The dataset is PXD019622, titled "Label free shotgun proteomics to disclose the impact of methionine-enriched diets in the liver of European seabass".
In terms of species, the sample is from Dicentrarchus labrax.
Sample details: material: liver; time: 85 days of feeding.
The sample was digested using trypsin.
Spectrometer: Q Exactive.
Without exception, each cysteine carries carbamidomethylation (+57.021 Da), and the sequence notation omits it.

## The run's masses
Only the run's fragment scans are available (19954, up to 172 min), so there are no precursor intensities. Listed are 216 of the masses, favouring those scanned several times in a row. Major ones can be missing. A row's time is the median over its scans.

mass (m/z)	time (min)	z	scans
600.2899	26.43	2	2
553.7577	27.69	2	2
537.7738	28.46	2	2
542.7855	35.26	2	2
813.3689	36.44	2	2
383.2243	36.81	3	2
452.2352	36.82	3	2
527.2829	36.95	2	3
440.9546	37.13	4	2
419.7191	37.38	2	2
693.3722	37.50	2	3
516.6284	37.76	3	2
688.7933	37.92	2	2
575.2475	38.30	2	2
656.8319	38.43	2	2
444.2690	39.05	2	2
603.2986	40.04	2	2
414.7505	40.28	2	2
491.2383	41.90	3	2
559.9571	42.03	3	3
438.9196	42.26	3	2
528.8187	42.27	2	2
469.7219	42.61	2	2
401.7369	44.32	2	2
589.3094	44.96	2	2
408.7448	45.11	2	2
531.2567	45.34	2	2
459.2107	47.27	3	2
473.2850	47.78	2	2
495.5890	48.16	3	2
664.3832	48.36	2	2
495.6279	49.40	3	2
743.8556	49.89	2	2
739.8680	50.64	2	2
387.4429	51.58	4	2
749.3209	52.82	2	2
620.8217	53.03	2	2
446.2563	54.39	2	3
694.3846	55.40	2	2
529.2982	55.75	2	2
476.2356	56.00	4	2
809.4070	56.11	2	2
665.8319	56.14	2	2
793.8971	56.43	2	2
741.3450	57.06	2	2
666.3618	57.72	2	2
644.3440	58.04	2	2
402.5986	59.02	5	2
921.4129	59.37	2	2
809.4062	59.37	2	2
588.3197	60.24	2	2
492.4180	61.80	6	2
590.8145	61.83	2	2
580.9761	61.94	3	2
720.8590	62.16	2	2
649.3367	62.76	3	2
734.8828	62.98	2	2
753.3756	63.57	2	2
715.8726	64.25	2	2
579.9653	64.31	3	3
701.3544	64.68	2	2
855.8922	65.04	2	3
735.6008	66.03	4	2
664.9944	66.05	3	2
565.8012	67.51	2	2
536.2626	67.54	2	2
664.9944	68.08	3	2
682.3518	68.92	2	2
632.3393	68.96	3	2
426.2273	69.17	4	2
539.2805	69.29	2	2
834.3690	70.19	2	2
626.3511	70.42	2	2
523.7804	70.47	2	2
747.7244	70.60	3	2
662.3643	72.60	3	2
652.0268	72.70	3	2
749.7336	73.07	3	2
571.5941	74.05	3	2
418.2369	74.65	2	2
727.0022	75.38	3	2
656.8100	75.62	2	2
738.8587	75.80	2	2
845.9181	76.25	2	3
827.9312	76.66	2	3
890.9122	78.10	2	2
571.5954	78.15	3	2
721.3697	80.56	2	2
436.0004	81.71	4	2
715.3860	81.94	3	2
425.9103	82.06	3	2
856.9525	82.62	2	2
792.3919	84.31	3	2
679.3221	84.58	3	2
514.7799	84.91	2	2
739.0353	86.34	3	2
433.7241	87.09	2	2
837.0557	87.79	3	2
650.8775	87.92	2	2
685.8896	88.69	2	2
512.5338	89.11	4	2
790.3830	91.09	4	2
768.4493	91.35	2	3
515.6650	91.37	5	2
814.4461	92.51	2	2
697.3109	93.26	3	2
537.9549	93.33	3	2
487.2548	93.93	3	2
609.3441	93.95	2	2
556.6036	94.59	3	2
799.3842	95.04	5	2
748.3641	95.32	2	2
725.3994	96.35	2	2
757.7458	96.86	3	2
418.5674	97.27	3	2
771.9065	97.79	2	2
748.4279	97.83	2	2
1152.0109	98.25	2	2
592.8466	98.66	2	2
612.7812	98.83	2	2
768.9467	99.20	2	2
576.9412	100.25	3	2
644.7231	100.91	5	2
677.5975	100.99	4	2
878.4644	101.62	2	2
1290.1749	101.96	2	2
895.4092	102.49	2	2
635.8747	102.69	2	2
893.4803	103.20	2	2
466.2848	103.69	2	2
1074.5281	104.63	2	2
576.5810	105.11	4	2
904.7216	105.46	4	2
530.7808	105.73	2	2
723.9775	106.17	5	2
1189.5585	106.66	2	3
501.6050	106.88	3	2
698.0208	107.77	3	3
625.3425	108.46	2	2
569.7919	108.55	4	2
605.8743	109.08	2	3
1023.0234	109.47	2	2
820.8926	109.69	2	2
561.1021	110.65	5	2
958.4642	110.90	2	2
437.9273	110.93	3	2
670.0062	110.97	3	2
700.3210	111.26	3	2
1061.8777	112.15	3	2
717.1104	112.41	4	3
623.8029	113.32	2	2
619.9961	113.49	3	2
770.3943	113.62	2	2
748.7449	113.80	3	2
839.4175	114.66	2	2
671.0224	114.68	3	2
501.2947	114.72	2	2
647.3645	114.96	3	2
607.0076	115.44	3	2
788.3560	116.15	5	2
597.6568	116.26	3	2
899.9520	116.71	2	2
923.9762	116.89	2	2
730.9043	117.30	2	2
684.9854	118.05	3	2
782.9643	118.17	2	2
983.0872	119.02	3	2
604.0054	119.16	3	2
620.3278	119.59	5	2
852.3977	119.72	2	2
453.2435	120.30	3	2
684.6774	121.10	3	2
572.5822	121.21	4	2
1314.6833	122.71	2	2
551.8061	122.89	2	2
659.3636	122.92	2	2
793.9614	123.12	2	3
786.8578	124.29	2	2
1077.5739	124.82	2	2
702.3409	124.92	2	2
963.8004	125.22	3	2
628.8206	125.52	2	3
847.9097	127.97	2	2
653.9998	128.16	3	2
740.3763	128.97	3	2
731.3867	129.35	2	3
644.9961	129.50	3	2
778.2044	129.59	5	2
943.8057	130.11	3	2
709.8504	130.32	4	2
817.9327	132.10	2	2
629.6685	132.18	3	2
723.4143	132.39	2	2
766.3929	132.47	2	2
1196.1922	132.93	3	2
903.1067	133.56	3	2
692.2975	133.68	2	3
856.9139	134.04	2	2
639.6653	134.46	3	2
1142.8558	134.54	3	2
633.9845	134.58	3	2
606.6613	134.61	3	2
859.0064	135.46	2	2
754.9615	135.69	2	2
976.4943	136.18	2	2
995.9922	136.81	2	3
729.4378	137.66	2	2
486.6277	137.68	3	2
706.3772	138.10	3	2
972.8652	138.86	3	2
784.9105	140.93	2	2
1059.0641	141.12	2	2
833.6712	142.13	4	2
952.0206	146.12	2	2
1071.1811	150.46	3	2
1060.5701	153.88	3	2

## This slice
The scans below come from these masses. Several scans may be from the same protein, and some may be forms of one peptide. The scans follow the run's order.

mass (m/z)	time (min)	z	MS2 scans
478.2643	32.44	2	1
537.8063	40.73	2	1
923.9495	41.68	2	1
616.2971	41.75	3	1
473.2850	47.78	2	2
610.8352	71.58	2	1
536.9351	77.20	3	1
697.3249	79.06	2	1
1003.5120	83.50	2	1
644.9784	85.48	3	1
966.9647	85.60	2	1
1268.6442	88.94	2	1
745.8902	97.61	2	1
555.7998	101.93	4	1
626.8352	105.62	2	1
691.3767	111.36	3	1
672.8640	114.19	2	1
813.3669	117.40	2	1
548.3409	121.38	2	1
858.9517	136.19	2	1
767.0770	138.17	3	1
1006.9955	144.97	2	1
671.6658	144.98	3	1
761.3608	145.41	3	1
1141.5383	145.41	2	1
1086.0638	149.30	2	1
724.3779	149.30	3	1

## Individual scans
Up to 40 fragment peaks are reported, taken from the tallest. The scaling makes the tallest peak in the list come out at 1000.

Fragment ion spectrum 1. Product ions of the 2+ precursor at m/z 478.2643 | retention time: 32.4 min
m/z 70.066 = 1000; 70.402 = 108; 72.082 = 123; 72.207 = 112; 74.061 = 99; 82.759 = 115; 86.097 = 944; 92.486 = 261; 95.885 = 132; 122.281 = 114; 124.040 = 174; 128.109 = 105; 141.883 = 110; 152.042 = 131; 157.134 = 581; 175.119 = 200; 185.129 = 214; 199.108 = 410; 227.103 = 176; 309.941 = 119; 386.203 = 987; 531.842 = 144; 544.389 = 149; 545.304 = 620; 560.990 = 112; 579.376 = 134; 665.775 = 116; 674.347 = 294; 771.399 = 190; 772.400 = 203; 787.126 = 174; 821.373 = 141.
Peak assignments:
175.119 → y1 +R
545.304 → y4 +ELQ
674.347 → y5 +E
771.399 → y6 +P
386.203 → y6^2+
185.129 → b2 +LA
157.134 → a2
199.108 → int PE-28
227.103 → int PE
70.066 → immonium P
86.097 → immonium L/I
Assignment: LAPEELQR
ID confidence: near certain, 98%
Alternatives: none

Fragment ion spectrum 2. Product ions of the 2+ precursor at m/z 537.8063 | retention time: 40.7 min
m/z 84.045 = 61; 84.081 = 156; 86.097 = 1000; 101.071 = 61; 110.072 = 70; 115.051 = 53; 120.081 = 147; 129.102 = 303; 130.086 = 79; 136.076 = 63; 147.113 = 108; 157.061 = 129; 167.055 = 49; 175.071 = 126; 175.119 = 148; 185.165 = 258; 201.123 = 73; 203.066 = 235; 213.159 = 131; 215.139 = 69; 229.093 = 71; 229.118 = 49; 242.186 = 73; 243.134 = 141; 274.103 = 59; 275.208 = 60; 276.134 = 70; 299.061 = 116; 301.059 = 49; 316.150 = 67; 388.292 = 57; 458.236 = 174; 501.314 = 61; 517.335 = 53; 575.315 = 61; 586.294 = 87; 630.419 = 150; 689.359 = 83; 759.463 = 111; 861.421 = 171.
Peak assignments:
147.113 → y1 +K
275.208 → y2 +K
388.292 → y3 +L
517.335 → y4 +E
630.419 → y5 +L
759.463 → y6 +E
203.066 → b2 +SD
316.150 → b3 +L
129.102 → y1-18
130.086 → y1-17
175.071 → a2
201.123 → int DL-28
215.139 → int LE-28
229.118 → int DL
242.186 → int LK
243.134 → int LE
84.045 → immonium E-18
84.081 → immonium K-17
86.097 → immonium L/I
Assignment: SDLELELKK
ID confidence: near certain, 99%
Alternatives: none

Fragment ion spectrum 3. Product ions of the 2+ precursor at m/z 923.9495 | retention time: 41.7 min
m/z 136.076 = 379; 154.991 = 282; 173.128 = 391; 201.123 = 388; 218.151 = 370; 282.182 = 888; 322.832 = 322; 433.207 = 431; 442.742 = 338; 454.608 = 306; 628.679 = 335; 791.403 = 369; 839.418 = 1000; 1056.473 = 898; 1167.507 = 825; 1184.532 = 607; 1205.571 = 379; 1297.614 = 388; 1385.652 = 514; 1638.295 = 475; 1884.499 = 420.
Peak assignments:
218.151 → y2 +AK
839.418 → y7
1056.473 → y9 +GC
1184.532 → y10 +Q
1297.614 → y11 +I
201.123 → b2 +VT
1167.507 → y10-17
282.182 → b3-18
173.128 → a2
136.076 → immonium Y
Assignment: VTVYSIQGCPHCVQAK
ID confidence: very likely, 90%
Alternatives: none

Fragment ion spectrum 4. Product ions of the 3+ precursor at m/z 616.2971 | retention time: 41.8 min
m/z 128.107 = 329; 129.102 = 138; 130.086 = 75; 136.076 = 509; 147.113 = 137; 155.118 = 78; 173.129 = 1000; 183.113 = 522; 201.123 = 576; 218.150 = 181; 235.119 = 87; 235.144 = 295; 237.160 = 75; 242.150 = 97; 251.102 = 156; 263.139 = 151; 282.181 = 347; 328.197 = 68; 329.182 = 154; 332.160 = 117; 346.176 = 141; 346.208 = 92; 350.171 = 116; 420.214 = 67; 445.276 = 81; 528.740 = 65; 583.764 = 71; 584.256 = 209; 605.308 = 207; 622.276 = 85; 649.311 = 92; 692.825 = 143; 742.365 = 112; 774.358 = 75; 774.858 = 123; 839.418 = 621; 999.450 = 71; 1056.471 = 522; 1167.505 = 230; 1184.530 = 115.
The same neutral mass as scan 3, in a different charge state and at about the same time. Recurring here: that scan's b2, y2, y7, y9 and y10.
Peak assignments:
147.113 → y1 +K
218.150 → y2 +A
346.208 → y3 +Q
445.276 → y4 +V
605.308 → y5 +C
742.365 → y6 +H
839.418 → y7 +P
420.214 → y7^2+
999.450 → y8 +C
1056.471 → y9 +G
528.740 → y9^2+
1184.530 → y10 +Q
649.311 → y11^2+ +I
692.825 → y12^2+ +S
774.358 → y13^2+ +Y
201.123 → b2 +VT
129.102 → y1-18
130.086 → y1-17
328.197 → y3-18
329.182 → y3-17
1167.505 → y10-17
584.256 → y10-17^2+
183.113 → b2-18
282.181 → b3-18
173.129 → a2
235.119 → int PH
235.144 → int VY-28
242.150 → int IQ
251.102 → int YS
263.139 → int VY
332.160 → int VYS-18
350.171 → int VYS
622.276 → int PHCVQ
136.076 → immonium Y
774.858 → y13^2+ iso1
Assignment: VTVYSIQGCPHCVQAK
ID confidence: very likely, 90%
Alternatives: none

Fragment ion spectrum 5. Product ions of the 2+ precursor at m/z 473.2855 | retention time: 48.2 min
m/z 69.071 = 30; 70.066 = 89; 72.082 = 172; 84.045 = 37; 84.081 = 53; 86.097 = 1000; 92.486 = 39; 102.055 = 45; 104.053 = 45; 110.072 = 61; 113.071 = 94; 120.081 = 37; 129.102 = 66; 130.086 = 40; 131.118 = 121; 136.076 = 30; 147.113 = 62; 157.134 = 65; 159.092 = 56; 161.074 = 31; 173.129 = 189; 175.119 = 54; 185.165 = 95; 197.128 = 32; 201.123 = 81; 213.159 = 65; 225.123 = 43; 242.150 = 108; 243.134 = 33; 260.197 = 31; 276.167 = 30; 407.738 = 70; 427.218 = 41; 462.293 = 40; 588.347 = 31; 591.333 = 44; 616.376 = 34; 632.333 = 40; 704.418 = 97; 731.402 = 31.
Peak assignments:
147.113 → y1 +K
260.197 → y2 +I
462.293 → y4 +TT
591.333 → y5 +E
704.418 → y6 +L
242.150 → b2 +IQ
129.102 → y1-18
130.086 → y1-17
407.738 → y7-18^2+
225.123 → b2-17
243.134 → int LE
84.045 → immonium E-18
84.081 → immonium K-17
86.097 → immonium L/I
102.055 → immonium E
Assignment: IQLETTIK
ID confidence: near certain, 99%
Alternatives: none

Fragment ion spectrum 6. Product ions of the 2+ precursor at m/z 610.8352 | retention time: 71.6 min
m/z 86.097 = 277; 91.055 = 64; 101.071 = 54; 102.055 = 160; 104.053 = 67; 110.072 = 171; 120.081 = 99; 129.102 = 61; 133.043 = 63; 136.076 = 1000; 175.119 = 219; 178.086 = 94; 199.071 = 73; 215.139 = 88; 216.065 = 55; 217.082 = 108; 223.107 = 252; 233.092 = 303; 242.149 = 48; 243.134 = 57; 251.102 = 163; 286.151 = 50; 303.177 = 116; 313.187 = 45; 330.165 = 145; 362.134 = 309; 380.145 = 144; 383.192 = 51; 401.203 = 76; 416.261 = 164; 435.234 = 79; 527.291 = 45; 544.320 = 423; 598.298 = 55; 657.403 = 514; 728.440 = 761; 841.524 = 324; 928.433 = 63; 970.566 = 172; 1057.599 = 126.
Peak assignments:
175.119 → y1 +R
303.177 → y2 +Q
416.261 → y3 +L
544.320 → y4 +Q
657.403 → y5 +I
728.440 → y6 +A
841.524 → y7 +L
970.566 → y8 +E
1057.599 → y9 +S
251.102 → b2 +YS
380.145 → b3 +E
286.151 → y2-17
527.291 → y4-17
233.092 → b2-18
362.134 → b3-18
223.107 → a2
199.071 → int SE-18
215.139 → int EL-28
217.082 → int SE
242.149 → int IQ
243.134 → int EL
313.187 → int AIQ
330.165 → int SEL
401.203 → int SELA
86.097 → immonium L/I
101.071 → immonium Q
102.055 → immonium E
136.076 → immonium Y
Assignment: YSELAIQLQR
ID confidence: near certain, 99%
Alternatives: none

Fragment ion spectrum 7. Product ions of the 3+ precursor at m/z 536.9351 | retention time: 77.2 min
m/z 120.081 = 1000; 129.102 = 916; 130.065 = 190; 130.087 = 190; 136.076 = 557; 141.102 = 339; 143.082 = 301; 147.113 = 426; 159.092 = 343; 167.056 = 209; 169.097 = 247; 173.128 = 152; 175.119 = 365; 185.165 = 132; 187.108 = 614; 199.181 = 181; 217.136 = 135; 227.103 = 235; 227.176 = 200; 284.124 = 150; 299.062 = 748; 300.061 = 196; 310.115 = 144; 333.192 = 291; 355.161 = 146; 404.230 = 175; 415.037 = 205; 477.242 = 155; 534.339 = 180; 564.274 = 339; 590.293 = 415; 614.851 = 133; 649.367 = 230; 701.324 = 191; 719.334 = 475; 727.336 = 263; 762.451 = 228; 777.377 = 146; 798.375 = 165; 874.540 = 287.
Peak assignments:
147.113 → y1 +K
333.192 → y2 +W
404.230 → y3 +A
590.293 → y5 +GE
719.334 → y6 +E
777.377 → b7
129.102 → y1-18
130.087 → y1-17
701.324 → y6-18
120.081 → immonium F
159.092 → immonium W
Assignment: IKEGDFSLEGEAWK
ID confidence: very likely, 90%
Alternatives: none

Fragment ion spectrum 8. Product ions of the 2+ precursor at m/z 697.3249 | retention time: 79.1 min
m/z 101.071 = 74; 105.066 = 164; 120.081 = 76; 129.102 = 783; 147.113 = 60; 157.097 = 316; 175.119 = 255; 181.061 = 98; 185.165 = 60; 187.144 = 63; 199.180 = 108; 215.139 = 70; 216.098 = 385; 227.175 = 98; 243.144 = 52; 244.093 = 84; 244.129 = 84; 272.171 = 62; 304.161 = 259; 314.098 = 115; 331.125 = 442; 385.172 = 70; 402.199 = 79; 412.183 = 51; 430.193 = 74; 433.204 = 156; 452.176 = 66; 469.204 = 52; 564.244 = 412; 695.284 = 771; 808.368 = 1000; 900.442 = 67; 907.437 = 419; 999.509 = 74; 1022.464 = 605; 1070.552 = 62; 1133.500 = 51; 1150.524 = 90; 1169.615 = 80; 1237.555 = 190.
Peak assignments:
175.119 → y1 +R
304.161 → y2 +E
433.204 → y3 +E
564.244 → y4 +M
695.284 → y5 +M
808.368 → y6 +L
907.437 → y7 +V
1022.464 → y8 +D
1150.524 → y9 +Q
1237.555 → y10 +S
157.097 → b2 +GV
244.129 → b3 +S
1133.500 → y9-17
469.204 → b5-18
129.102 → a2
216.098 → int SQ
244.093 → int QD
331.125 → int SQD
430.193 → int VSQD
101.071 → immonium Q
Assignment: GVSQDVLMMEER
ID confidence: near certain, 99%
Alternatives: none

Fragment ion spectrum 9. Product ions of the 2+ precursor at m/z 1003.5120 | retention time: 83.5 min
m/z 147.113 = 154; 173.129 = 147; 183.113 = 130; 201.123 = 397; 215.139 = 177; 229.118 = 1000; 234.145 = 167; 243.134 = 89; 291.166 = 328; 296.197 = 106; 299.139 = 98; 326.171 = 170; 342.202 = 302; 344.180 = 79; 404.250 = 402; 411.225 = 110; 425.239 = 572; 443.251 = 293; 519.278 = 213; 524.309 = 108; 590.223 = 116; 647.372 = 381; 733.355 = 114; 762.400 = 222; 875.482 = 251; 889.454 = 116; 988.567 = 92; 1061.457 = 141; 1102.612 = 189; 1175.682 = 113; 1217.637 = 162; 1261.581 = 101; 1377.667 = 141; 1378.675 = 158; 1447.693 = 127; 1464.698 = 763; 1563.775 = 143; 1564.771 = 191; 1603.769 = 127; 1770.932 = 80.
Peak assignments:
147.113 → y1 +K
234.145 → y2 +S
291.166 → y3 +G
404.250 → y4 +I
519.278 → y5 +D
647.372 → y6 +K
762.400 → y7 +D
875.482 → y8 +L
988.567 → y9 +L
1102.612 → y10 +N
1217.637 → y11 +D
1377.667 → y12 +C
1464.698 → y13 +S
1563.775 → y14 +V
889.454 → y16^2+ +LT
229.118 → b2 +VE
342.202 → b3 +L
443.251 → b4 +T
425.239 → b4-18
524.309 → b5-18
201.123 → a2
215.139 → int LT
243.134 → int EL
326.171 → int ELT-18
344.180 → int ELT
1378.675 → y12 iso1
1564.771 → y14 iso1
Assignment: VELTVSCDNLLDKDIGSK
ID confidence: near certain, 99%
Alternatives: none

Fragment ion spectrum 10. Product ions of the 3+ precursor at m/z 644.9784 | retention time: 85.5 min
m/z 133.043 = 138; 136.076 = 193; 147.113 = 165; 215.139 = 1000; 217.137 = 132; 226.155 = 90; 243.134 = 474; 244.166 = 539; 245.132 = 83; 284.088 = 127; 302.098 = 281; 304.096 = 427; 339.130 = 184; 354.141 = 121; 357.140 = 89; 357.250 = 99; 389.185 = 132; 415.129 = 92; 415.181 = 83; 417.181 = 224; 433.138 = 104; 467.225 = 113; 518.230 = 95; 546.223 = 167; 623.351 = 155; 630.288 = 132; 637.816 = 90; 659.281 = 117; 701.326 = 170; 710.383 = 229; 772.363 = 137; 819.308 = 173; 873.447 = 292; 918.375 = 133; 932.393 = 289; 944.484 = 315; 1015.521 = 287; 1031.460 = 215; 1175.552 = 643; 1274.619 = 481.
Peak assignments:
147.113 → y1 +K
244.166 → y2 +P
357.250 → y3 +L
623.351 → y5 +HE
710.383 → y6 +S
873.447 → y7 +Y
944.484 → y8 +A
1015.521 → y9 +A
1175.552 → y10 +C
1274.619 → y11 +V
637.816 → y11^2+
243.134 → b2 +IE
415.181 → b4 +GD
546.223 → b5 +M
226.155 → y2-18
215.139 → a2
518.230 → a5
217.137 → int MI-28
245.132 → int MI
284.088 → int EGD-18
302.098 → int EGD
304.096 → int GDM
354.141 → int SHE
417.181 → int GDMI
433.138 → int EGDM
467.225 → int SHEL
133.043 → immonium C(cam)
136.076 → immonium Y
Assignment: IEGDMIVCAAYSHELPK
ID confidence: near certain, 99%
Alternatives: none

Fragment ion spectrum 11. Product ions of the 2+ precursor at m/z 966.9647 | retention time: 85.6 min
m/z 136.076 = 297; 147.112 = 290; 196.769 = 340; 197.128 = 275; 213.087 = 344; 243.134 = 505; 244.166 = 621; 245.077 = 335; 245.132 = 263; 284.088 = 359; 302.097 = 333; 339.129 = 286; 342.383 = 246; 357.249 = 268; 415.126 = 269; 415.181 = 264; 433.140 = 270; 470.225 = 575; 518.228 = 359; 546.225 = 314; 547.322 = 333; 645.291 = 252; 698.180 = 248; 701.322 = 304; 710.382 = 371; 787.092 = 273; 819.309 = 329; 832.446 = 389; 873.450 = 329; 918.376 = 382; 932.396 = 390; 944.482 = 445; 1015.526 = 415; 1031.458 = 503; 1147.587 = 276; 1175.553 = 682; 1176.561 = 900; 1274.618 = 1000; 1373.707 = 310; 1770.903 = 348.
The same neutral mass as scan 10, at another charge and at about the same time. Recurring here: scan 10's y2, y3, y6, y7, y8, y9, y10 and y11.
Peak assignments:
147.112 → y1 +K
244.166 → y2 +P
357.249 → y3 +L
710.382 → y6 +SHE
873.450 → y7 +Y
944.482 → y8 +A
1015.526 → y9 +A
1175.553 → y10 +C
1274.618 → y11 +V
243.134 → b2 +IE
415.181 → b4 +GD
546.225 → b5 +M
518.228 → a5
284.088 → int EGD-18
302.097 → int EGD
433.140 → int EGDM
136.076 → immonium Y
1176.561 → y10 iso1
Assignment: IEGDMIVCAAYSHELPK
ID confidence: near certain, 99%
Alternatives: none

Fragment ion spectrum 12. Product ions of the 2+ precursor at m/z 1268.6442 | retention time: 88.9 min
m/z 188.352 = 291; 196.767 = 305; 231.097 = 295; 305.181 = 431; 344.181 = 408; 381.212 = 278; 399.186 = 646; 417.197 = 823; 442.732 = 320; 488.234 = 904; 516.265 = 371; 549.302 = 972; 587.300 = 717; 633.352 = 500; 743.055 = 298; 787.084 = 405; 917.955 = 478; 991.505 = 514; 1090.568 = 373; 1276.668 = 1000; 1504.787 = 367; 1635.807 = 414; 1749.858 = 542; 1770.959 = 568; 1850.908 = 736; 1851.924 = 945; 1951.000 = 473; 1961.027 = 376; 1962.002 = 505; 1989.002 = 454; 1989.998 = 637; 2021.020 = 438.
Peak assignments:
305.181 → y3 +GTK
633.352 → y6 +QSI
991.505 → y9 +DKD
1090.568 → y10 +V
1276.668 → y12 +SV
1504.787 → y14 +DL
1635.807 → y15 +M
1749.858 → y16 +N
1850.908 → y17 +T
2021.020 → y19 +AV
417.197 → b4
516.265 → b5 +V
587.300 → b6 +A
399.186 → b4-18
231.097 → int TE
1851.924 → y17 iso1
Assignment: VSTEVAVTNMDLSVVDKDQSIGTK
ID confidence: near certain, 99%
Alternatives: none

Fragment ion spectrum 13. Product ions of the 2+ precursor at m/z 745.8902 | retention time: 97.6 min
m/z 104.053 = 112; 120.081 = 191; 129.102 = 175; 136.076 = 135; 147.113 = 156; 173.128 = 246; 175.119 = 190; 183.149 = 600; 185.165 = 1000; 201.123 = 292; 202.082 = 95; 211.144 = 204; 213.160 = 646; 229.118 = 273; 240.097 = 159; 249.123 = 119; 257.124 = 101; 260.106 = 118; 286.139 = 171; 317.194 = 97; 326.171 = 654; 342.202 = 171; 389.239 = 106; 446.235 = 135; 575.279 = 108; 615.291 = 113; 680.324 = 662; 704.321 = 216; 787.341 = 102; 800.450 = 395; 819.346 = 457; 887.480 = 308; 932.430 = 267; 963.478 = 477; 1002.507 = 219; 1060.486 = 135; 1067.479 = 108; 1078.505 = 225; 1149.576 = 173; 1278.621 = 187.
Peak assignments:
147.113 → y1 +K
389.239 → y3 +LE
800.450 → y7
887.480 → y8 +S
1002.507 → y9 +D
1149.576 → y10 +F
1278.621 → y11 +E
213.160 → b2 +IV
342.202 → b3 +E
129.102 → y1-18
185.165 → a2
120.081 → immonium F
Assignment: IVEFDSPSNLLEK
ID confidence: near certain, 99%
Alternatives: none

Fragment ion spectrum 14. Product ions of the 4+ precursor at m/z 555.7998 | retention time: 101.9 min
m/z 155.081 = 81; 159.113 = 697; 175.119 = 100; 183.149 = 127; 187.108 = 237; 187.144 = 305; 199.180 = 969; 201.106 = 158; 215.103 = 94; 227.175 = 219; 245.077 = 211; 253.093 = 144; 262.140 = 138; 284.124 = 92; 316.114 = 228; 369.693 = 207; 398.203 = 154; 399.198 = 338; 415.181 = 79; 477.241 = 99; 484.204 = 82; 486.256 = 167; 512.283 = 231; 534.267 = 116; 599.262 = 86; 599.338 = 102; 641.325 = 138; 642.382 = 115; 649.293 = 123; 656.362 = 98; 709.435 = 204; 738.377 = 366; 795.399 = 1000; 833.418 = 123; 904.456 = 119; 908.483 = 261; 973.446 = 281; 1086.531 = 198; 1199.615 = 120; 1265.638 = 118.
Peak assignments:
262.140 → y2 +DK
399.198 → y3 +H
512.283 → y4 +L
641.325 → y5 +E
738.377 → y6 +P
369.693 → y6^2+
795.399 → y7 +G
398.203 → y7^2+
908.483 → y8 +I
1265.638 → y11 +DEL
904.456 → y16^2+
227.175 → b2 +LL
1199.615 → b11
199.180 → a2
155.081 → int GP
159.113 → int SV-28
187.108 → int SV
215.103 → int VD
245.077 → int DE
253.093 → int HD
284.124 → int GPE
316.114 → int DEA
415.181 → int VDEA
486.256 → int KDEL
Assignment: LLSVDEAVKDELIGPELHDK
ID confidence: near certain, 99%
Alternatives: none

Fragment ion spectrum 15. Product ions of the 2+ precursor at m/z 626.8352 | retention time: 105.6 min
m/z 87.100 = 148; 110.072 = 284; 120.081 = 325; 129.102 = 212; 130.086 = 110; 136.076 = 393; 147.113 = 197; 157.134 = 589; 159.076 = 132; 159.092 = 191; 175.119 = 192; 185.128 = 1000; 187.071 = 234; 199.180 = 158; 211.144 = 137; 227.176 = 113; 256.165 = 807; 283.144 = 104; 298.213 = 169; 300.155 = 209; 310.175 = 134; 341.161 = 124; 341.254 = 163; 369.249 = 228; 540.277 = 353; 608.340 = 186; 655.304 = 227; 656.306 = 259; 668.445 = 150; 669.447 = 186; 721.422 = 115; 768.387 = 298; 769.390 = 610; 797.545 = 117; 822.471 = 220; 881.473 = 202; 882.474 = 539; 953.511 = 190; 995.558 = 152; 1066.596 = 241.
Peak assignments:
147.113 → y1 +K
310.175 → y2 +Y
608.340 → y5 +GQL
721.422 → y6 +I
822.471 → y7 +T
953.511 → y8 +M
1066.596 → y9 +I
187.071 → b2 +DA
300.155 → b3 +I
129.102 → y1-18
130.086 → y1-17
159.076 → a2
136.076 → immonium Y
Assignment: DAIMTIGQLYK
ID confidence: near certain, 99%
Alternatives: none
Apparently also in the isolation window: LAALLLDYTTR, charge 2, m/z 625.36; its peaks: y1 175.119, b2 185.128, b3 256.165, b4 369.249, y4 540.277, y5 655.304, y6 768.387, y7 881.473

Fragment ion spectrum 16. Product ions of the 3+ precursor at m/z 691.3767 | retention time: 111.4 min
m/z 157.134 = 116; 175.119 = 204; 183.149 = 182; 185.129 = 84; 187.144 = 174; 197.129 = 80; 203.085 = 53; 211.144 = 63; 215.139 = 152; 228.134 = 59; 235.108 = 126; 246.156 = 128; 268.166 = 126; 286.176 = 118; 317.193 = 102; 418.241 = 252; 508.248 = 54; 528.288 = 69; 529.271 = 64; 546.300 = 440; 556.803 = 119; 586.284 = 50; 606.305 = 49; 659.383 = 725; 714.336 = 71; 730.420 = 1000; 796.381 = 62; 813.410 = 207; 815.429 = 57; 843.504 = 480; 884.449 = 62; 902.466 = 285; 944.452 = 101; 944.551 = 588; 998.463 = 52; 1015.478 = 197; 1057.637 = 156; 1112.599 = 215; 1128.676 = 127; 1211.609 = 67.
Peak assignments:
175.119 → y1 +R
246.156 → y2 +A
317.193 → y3 +A
418.241 → y4 +T
546.300 → y5 +Q
659.383 → y6 +L
730.420 → y7 +A
843.504 → y8 +L
944.551 → y9 +T
1057.637 → y10 +I
1128.676 → y11 +A
228.134 → b2 +IN
714.336 → b6
813.410 → b7 +V
944.452 → b8 +M
508.248 → b9^2+ +A
528.288 → y5-18
529.271 → y5-17
796.381 → b7-17
998.463 → b9-17
1211.609 → b11-18
606.305 → b11-18^2+
157.134 → int AI-28
185.129 → int AI
187.144 → int IT-28
197.129 → int IT-18
203.085 → int MA
215.139 → int IT
268.166 → int AIT-18
286.176 → int AIT
Assignment: INKEDNVMAITLALQTAAR
ID confidence: near certain, 99%
Alternatives: none

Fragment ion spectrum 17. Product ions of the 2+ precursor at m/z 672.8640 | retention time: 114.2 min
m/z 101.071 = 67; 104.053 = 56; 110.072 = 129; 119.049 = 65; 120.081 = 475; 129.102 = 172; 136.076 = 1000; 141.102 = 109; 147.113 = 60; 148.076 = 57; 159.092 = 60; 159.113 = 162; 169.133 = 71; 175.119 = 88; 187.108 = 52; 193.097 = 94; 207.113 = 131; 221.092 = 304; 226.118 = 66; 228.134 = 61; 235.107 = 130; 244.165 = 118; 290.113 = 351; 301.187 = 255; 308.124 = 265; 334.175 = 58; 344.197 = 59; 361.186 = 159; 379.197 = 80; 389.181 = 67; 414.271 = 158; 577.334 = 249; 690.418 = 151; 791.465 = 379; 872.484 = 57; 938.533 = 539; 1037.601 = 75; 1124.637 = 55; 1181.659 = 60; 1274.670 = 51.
Peak assignments:
147.113 → y1 +K
244.165 → y2 +P
301.187 → y3 +G
414.271 → y4 +L
577.334 → y5 +Y
690.418 → y6 +I
791.465 → y7 +T
938.533 → y8 +F
1037.601 → y9 +V
1124.637 → y10 +S
1181.659 → y11 +G
221.092 → b2 +YG
308.124 → b3 +S
129.102 → y1-18
290.113 → b3-18
389.181 → b4-18
193.097 → a2
159.113 → int SV-28
187.108 → int SV
334.175 → int SVF
120.081 → immonium F
136.076 → immonium Y
Assignment: YGSVFTIYLGPK
ID confidence: near certain, 99%
Alternatives: none

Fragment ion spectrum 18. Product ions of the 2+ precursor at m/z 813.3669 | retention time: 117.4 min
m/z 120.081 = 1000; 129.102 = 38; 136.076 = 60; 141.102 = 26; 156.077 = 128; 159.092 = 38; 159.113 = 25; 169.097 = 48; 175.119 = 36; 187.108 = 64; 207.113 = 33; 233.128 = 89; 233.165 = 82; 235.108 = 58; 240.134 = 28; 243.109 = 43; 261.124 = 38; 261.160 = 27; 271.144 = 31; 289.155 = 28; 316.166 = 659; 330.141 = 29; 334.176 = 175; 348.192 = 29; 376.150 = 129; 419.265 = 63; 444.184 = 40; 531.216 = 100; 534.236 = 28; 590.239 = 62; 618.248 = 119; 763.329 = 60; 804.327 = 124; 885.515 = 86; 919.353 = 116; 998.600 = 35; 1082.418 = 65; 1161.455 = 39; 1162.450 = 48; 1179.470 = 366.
Peak assignments:
156.077 → y1 +H
243.109 → y2 +S
330.141 → y3 +S
444.184 → y4 +N
531.216 → y5 +S
618.248 → y6 +S
804.327 → y7 +W
919.353 → y8 +D
1082.418 → y9 +Y
1179.470 → y10 +P
590.239 → y10^2+
187.108 → b2 +VS
334.176 → b3 +F
1161.455 → y10-18
1162.450 → y10-17
169.097 → b2-18
316.166 → b3-18
159.113 → a2
207.113 → int SF-28
233.128 → int PY-28
233.165 → int FL-28
235.108 → int SF
261.124 → int PY
261.160 → int FL
348.192 → int SFL
376.150 → int PYD
120.081 → immonium F
136.076 → immonium Y
159.092 → immonium W
Assignment: VSFLPYDWSSNSSH
ID confidence: near certain, 99%
Alternatives: none

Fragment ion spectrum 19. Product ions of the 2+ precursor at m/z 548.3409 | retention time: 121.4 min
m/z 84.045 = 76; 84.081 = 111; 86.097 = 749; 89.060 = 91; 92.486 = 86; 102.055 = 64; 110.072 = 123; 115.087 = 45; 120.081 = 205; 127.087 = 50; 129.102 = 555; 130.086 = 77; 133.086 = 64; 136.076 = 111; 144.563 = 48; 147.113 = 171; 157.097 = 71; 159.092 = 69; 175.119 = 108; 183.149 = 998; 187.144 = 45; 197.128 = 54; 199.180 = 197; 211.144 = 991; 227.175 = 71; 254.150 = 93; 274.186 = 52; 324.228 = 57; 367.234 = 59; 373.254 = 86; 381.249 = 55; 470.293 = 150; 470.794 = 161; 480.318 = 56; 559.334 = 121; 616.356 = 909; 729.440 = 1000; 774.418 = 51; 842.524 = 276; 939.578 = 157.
Peak assignments:
175.119 → y1 +R
274.186 → y2 +V
373.254 → y3 +V
559.334 → y4 +W
616.356 → y5 +G
729.440 → y6 +I
842.524 → y7 +L
939.578 → y8 +P
470.293 → y8^2+
157.097 → b2 +GV
254.150 → b3 +P
367.234 → b4 +L
480.318 → b5 +I
129.102 → a2
183.149 → int PL-28
197.128 → int VP
199.180 → int LI-28
211.144 → int PL
227.175 → int LI
324.228 → int PLI
381.249 → int PLIG
86.097 → immonium L/I
159.092 → immonium W
470.794 → y8^2+ iso1
Assignment: GVPLIGWVVR
ID confidence: very likely, 90%
Alternatives: none

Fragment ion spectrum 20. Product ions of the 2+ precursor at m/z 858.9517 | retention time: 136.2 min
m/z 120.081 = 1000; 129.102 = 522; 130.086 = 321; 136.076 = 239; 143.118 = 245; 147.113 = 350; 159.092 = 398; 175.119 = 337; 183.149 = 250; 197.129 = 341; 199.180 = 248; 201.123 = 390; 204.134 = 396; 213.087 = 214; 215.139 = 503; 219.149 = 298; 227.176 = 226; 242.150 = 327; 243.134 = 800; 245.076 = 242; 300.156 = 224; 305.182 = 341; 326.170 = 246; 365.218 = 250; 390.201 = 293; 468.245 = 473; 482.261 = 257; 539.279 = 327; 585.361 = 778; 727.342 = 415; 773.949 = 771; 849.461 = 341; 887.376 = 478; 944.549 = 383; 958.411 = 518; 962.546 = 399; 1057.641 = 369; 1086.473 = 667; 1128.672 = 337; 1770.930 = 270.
Against scan 16, this peptide measures about 355.22 Da lighter. Recurring here: that scan's y1, y9, y10 and y11.
Peak assignments:
175.119 → y1 +R
944.549 → y9
1057.641 → y10 +I
1128.672 → y11 +A
245.076 → b2 +ED
Assignment: EDNVMAITLALQTAAR
ID confidence: very likely, 90%
Alternatives: none
Apparently also in the isolation window: LEFVDVATGSLGQGLGAACGMAYTGK, charge 3, m/z 858.42; its peaks: y1 147.113, y2 204.134, b2 243.134, y3 305.182, b3 390.201, y4 468.245, y5 539.279, y7 727.342, y8 887.376, y9 958.411, y11 1086.473

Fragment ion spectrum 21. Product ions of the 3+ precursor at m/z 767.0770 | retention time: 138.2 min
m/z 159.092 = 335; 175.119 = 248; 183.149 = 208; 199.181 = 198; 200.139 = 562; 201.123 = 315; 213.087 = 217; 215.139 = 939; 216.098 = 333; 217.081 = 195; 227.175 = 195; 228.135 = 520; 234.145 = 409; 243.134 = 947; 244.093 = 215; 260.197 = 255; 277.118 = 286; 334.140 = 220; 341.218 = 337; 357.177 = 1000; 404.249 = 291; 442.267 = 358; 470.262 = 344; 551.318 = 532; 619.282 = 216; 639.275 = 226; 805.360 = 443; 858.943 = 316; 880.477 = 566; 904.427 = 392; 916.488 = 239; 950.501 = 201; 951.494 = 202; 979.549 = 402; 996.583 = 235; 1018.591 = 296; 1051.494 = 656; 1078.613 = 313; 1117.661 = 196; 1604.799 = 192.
Peak assignments:
234.145 → y2 +SK
404.249 → y4 +GL
551.318 → y5 +F
880.477 → y8 +LTD
979.549 → y9 +V
1078.613 → y10 +V
858.943 → y16^2+
243.134 → b2 +LE
357.177 → b3 +N
470.262 → b4 +I
215.139 → a2
442.267 → a4
199.181 → int IL-28
200.139 → int NI-28
201.123 → int LS
216.098 → int EN-28
217.081 → int SE
227.175 → int IL
228.135 → int NI
244.093 → int EN
341.218 → int NIL
Assignment: LENILLDSEGHVVLTDFGLSK
ID confidence: near certain, 99%
Alternatives: none

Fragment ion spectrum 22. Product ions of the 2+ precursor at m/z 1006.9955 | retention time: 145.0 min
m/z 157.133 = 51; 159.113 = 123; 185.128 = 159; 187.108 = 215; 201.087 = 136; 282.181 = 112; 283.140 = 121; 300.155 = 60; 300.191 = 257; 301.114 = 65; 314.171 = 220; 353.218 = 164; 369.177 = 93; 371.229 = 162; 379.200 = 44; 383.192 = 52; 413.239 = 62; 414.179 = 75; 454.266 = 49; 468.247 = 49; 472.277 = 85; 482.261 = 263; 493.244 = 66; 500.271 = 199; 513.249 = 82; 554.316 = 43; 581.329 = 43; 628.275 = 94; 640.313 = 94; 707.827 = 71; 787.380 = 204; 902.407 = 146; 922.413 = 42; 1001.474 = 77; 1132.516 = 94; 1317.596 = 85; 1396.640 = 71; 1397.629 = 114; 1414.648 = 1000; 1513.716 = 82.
Peak assignments:
379.200 → y3 +TMK
493.244 → y4 +N
640.313 → y5 +F
787.380 → y6 +F
902.407 → y7 +D
1001.474 → y8 +V
1132.516 → y9 +M
1317.596 → y11 +GQ
1414.648 → y12 +P
707.827 → y12^2+
1513.716 → y13 +V
187.108 → b2 +SV
300.191 → b3 +L
371.229 → b4 +A
500.271 → b5 +E
1396.640 → y12-18
1397.629 → y12-17
282.181 → b3-18
353.218 → b4-18
482.261 → b5-18
581.329 → b6-18
159.113 → a2
472.277 → a5
157.133 → int LA-28
185.128 → int LA
201.087 → int AE
283.140 → int PGQ
300.155 → int AEV
314.171 → int LAE
383.192 → int EVPG
413.239 → int VLAE
414.179 → int PGQM
513.249 → int PGQMV
628.275 → int PGQMVD
Assignment: SVLAEVPGQMVDFFNTMK
ID confidence: near certain, 99%
Alternatives: none

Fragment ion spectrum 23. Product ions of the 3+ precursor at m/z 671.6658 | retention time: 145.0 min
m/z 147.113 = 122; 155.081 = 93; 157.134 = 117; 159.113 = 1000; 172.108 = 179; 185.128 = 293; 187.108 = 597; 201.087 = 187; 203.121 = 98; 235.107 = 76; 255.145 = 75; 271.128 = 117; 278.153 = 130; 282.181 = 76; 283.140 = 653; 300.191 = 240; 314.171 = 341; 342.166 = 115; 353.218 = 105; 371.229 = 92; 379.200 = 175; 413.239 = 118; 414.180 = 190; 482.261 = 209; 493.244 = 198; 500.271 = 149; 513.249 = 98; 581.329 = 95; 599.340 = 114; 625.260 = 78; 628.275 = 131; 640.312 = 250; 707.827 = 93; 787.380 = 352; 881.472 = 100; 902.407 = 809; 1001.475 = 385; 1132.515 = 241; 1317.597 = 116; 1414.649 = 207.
The same neutral mass as scan 22, in a different charge state and at about the same time. Shared peaks include scan 22's y5, y6, y7, y8, y9, y11, y12 and y12^2+.
Peak assignments:
147.113 → y1 +K
278.153 → y2 +M
379.200 → y3 +T
493.244 → y4 +N
640.312 → y5 +F
787.380 → y6 +F
902.407 → y7 +D
1001.475 → y8 +V
1132.515 → y9 +M
1317.597 → y11 +GQ
1414.649 → y12 +P
707.827 → y12^2+
187.108 → b2 +SV
300.191 → b3 +L
371.229 → b4 +A
500.271 → b5 +E
599.340 → b6 +V
881.472 → b9 +PGQ
282.181 → b3-18
353.218 → b4-18
482.261 → b5-18
581.329 → b6-18
159.113 → a2
155.081 → int PG
157.134 → int LA-28
185.128 → int LA
201.087 → int AE
283.140 → int PGQ
314.171 → int LAE
413.239 → int VLAE
414.180 → int PGQM
513.249 → int PGQMV
628.275 → int PGQMVD
Assignment: SVLAEVPGQMVDFFNTMK
ID confidence: near certain, 99%
Alternatives: none

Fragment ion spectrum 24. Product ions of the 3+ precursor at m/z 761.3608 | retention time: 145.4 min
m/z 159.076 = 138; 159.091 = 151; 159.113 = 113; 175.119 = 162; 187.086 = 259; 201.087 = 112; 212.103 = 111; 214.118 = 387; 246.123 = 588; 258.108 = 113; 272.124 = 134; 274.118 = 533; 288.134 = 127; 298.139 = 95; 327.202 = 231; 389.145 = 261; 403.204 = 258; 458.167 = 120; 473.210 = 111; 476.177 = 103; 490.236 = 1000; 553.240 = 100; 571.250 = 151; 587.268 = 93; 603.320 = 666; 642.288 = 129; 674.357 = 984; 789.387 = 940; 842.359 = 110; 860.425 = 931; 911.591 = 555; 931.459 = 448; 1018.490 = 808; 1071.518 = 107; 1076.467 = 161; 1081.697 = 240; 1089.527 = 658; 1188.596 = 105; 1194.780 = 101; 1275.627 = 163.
Peak assignments:
175.119 → y1 +R
403.204 → y3 +NN
490.236 → y4 +S
603.320 → y5 +L
674.357 → y6 +A
789.387 → y7 +D
860.425 → y8 +A
931.459 → y9 +A
1018.490 → y10 +S
1089.527 → y11 +A
1188.596 → y12 +V
1275.627 → y13 +S
274.118 → b2 +SW
389.145 → b3 +D
476.177 → b4 +S
473.210 → y4-17
1071.518 → y11-18
458.167 → b4-18
571.250 → b5-18
642.288 → b6-18
842.359 → b8-18
1076.467 → b10-18
246.123 → a2
159.076 → int AS
201.087 → int AE
258.108 → int AAD
272.124 → int AEA
159.091 → immonium W
Assignment: SWDSLAEAFSVASAADALSNNR
ID confidence: near certain, 99%
Alternatives: none

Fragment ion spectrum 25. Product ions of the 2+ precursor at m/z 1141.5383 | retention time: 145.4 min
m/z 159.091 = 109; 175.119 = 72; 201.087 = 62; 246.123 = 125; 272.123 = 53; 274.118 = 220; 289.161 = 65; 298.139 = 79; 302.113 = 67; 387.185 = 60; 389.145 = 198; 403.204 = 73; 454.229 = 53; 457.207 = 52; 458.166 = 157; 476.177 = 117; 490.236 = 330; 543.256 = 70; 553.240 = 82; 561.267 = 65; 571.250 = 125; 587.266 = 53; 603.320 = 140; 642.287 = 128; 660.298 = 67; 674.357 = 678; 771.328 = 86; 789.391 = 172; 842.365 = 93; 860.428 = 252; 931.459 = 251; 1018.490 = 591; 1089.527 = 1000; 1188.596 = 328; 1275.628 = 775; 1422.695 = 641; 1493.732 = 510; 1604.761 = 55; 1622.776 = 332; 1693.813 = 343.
Same neutral mass as scan 24, in a different charge state and at about the same time. The peaks in common include scan 24's y6, y7, y8, y9, y10, y11, y12 and y13.
Peak assignments:
175.119 → y1 +R
289.161 → y2 +N
403.204 → y3 +N
490.236 → y4 +S
603.320 → y5 +L
674.357 → y6 +A
789.391 → y7 +D
860.428 → y8 +A
931.459 → y9 +A
1018.490 → y10 +S
1089.527 → y11 +A
1188.596 → y12 +V
1275.628 → y13 +S
1422.695 → y14 +F
1493.732 → y15 +A
1622.776 → y16 +E
1693.813 → y17 +A
274.118 → b2 +SW
389.145 → b3 +D
476.177 → b4 +S
660.298 → b6 +LA
1604.761 → y16-18
458.166 → b4-18
571.250 → b5-18
642.287 → b6-18
771.328 → b7-18
842.365 → b8-18
246.123 → a2
201.087 → int AE
272.123 → int AEA
302.113 → int WD
387.185 → int DSLA
159.091 → immonium W
Assignment: SWDSLAEAFSVASAADALSNNR
ID confidence: near certain, 99%
Alternatives: none

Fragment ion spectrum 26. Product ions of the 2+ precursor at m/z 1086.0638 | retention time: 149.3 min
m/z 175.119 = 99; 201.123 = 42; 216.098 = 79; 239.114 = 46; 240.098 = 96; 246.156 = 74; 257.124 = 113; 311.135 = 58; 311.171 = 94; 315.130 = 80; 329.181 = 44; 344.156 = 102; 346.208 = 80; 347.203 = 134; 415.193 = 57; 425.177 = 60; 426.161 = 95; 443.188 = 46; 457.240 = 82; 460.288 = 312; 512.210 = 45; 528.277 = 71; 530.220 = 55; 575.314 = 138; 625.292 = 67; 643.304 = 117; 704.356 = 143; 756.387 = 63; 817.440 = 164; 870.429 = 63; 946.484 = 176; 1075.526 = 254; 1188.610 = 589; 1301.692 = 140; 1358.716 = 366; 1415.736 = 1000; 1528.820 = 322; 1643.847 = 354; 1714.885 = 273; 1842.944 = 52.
Peak assignments:
175.119 → y1 +R
246.156 → y2 +A
347.203 → y3 +T
460.288 → y4 +L
575.314 → y5 +D
704.356 → y6 +E
817.440 → y7 +I
946.484 → y8 +E
1075.526 → y9 +E
1188.610 → y10 +L
1301.692 → y11 +I
1358.716 → y12 +G
1415.736 → y13 +G
1528.820 → y14 +L
1643.847 → y15 +D
1714.885 → y16 +A
1842.944 → y17 +Q
201.123 → b2 +LS
329.181 → b3 +Q
457.240 → b4 +Q
528.277 → b5 +A
643.304 → b6 +D
756.387 → b7 +L
870.429 → b9 +GG
311.171 → b3-18
625.292 → b6-18
216.098 → int SQ
257.124 → int QQ
315.130 → int QAD
344.156 → int SQQ
415.193 → int SQQA
443.188 → int QQAD
Assignment: LSQQADLGGILEEIEDLTAR
ID confidence: near certain, 99%
Alternatives: none

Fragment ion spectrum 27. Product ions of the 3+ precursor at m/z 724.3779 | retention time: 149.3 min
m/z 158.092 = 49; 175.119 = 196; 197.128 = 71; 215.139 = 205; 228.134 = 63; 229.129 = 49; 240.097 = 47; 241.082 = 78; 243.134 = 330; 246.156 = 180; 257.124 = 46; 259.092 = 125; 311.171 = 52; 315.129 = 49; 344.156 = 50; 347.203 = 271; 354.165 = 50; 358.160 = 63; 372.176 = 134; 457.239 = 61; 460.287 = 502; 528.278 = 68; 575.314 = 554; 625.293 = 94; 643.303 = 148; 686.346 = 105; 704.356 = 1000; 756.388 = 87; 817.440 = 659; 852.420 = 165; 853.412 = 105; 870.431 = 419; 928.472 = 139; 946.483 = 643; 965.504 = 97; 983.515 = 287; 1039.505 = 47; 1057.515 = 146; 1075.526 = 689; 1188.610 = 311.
The same neutral mass as scan 26, at another charge and at about the same time. Recurring here: scan 26's y3, y4, y5, y6, y7, y8, y9 and y10.
Peak assignments:
175.119 → y1 +R
246.156 → y2 +A
347.203 → y3 +T
460.287 → y4 +L
575.314 → y5 +D
704.356 → y6 +E
817.440 → y7 +I
946.483 → y8 +E
1075.526 → y9 +E
1188.610 → y10 +L
457.239 → b4
528.278 → b5 +A
643.303 → b6 +D
756.388 → b7 +L
870.431 → b9 +GG
983.515 → b10 +I
158.092 → y1-17
229.129 → y2-17
686.346 → y6-18
928.472 → y8-18
1057.515 → y9-18
311.171 → b3-18
625.293 → b6-18
852.420 → b9-18
853.412 → b9-17
965.504 → b10-18
197.128 → int LT-18
215.139 → int LT
228.134 → int LGG
241.082 → int EE-18
243.134 → int LE
257.124 → int QQ
259.092 → int EE
315.129 → int QAD
344.156 → int SQQ
354.165 → int LEE-18
358.160 → int IED
372.176 → int LEE
Assignment: LSQQADLGGILEEIEDLTAR
ID confidence: near certain, 99%
Alternatives: none

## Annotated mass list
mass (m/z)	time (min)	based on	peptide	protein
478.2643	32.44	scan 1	LAPEELQR	DEP domain-containing protein (A0A8C4DD34)
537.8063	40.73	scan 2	SDLELELKK	Plectin (A0A8C4ESC3)
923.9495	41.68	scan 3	VTVYSIQGCPHCVQAK	DEP domain-containing protein (A0A8C4DD34)
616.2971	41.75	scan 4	VTVYSIQGCPHCVQAK	DEP domain-containing protein (A0A8C4DD34)
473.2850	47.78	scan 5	IQLETTIK	Plectin (A0A8C4ESC3)
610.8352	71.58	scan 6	YSELAIQLQR	DEP domain-containing protein (A0A8C4DD34)
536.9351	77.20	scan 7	IKEGDFSLEGEAWK	rps6ka4
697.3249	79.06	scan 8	GVSQDVLMMEER	abcc2
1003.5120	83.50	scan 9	VELTVSCDNLLDKDIGSK	Copine-3 (A0A8C4H1V0)
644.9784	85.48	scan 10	IEGDMIVCAAYSHELPK	Large ribosomal subunit protein uL18 (A0A8C4EIU4)
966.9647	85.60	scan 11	IEGDMIVCAAYSHELPK	Large ribosomal subunit protein uL18 (A0A8C4EIU4)
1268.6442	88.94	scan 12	VSTEVAVTNMDLSVVDKDQSIGTK	rpn2
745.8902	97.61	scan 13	IVEFDSPSNLLEK	abcc2
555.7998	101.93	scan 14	LLSVDEAVKDELIGPELHDK	Plectin (A0A8C4ESC3)
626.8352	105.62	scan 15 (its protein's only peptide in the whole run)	DAIMTIGQLYK	Eukaryotic translation initiation factor 4E family member 1c (A0A8P4KQ57) (rests on one peptide)
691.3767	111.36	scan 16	INKEDNVMAITLALQTAAR	rpn2
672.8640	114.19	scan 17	YGSVFTIYLGPK	Cytochrome P450 2K1 (A0A8P4KGN5)
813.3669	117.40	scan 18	VSFLPYDWSSNSSH	DEP domain-containing protein (A0A8C4DD34)
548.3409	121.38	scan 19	GVPLIGWVVR	N-acylneuraminate cytidylyltransferase (A0A8C4HC24)
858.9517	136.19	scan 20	EDNVMAITLALQTAAR	rpn2
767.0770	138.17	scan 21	LENILLDSEGHVVLTDFGLSK	rps6ka4
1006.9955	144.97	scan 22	SVLAEVPGQMVDFFNTMK	Copine-3 (A0A8C4H1V0)
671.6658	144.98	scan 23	SVLAEVPGQMVDFFNTMK	Copine-3 (A0A8C4H1V0)
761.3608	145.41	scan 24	SWDSLAEAFSVASAADALSNNR	rpn2
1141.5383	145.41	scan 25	SWDSLAEAFSVASAADALSNNR	rpn2
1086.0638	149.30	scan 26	LSQQADLGGILEEIEDLTAR	rpn2
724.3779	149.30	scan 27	LSQQADLGGILEEIEDLTAR	rpn2

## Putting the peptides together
- Scans 1, 3, 4, 6 and 18: 4 peptides of DEP domain-containing protein (zgc:152951, A0A8C4DD34). These scans cover residues 12-27, 80-87, 277-286 and 480-493 of its 493 residues.
- Scans 2, 5 and 14: 3 peptides of Plectin (A0A8C4ESC3). These scans cover residues 1651-1658, 2134-2142 and 2940-2959 of its 4704 residues.
- Scans 7 and 21: 2 peptides of Ribosomal protein S6 kinase (rps6ka4, A0A8C4I456). These scans cover residues 182-202 and 667-680 of its 816 residues.
- Scans 8 and 13: 2 peptides of Canalicular multispecific organic anion transporter 1 (abcc2, A0A8P4K7F6). These scans cover residues 323-334 and 1548-1560 of its 1581 residues.
- Scans 9, 22 and 23: 2 peptides of Copine-3 (A0A8C4H1V0). These scans cover residues 34-51 and 533-550 of its 566 residues.
- Scans 12, 16, 20, 24, 25, 26 and 27: 5 peptides of Dolichyl-diphosphooligosaccharide--protein glycosyltransferase subunit 2 (rpn2, A0A8C4FDG4). These scans cover residues 166-204, 259-280 and 376-399 of its 677 residues.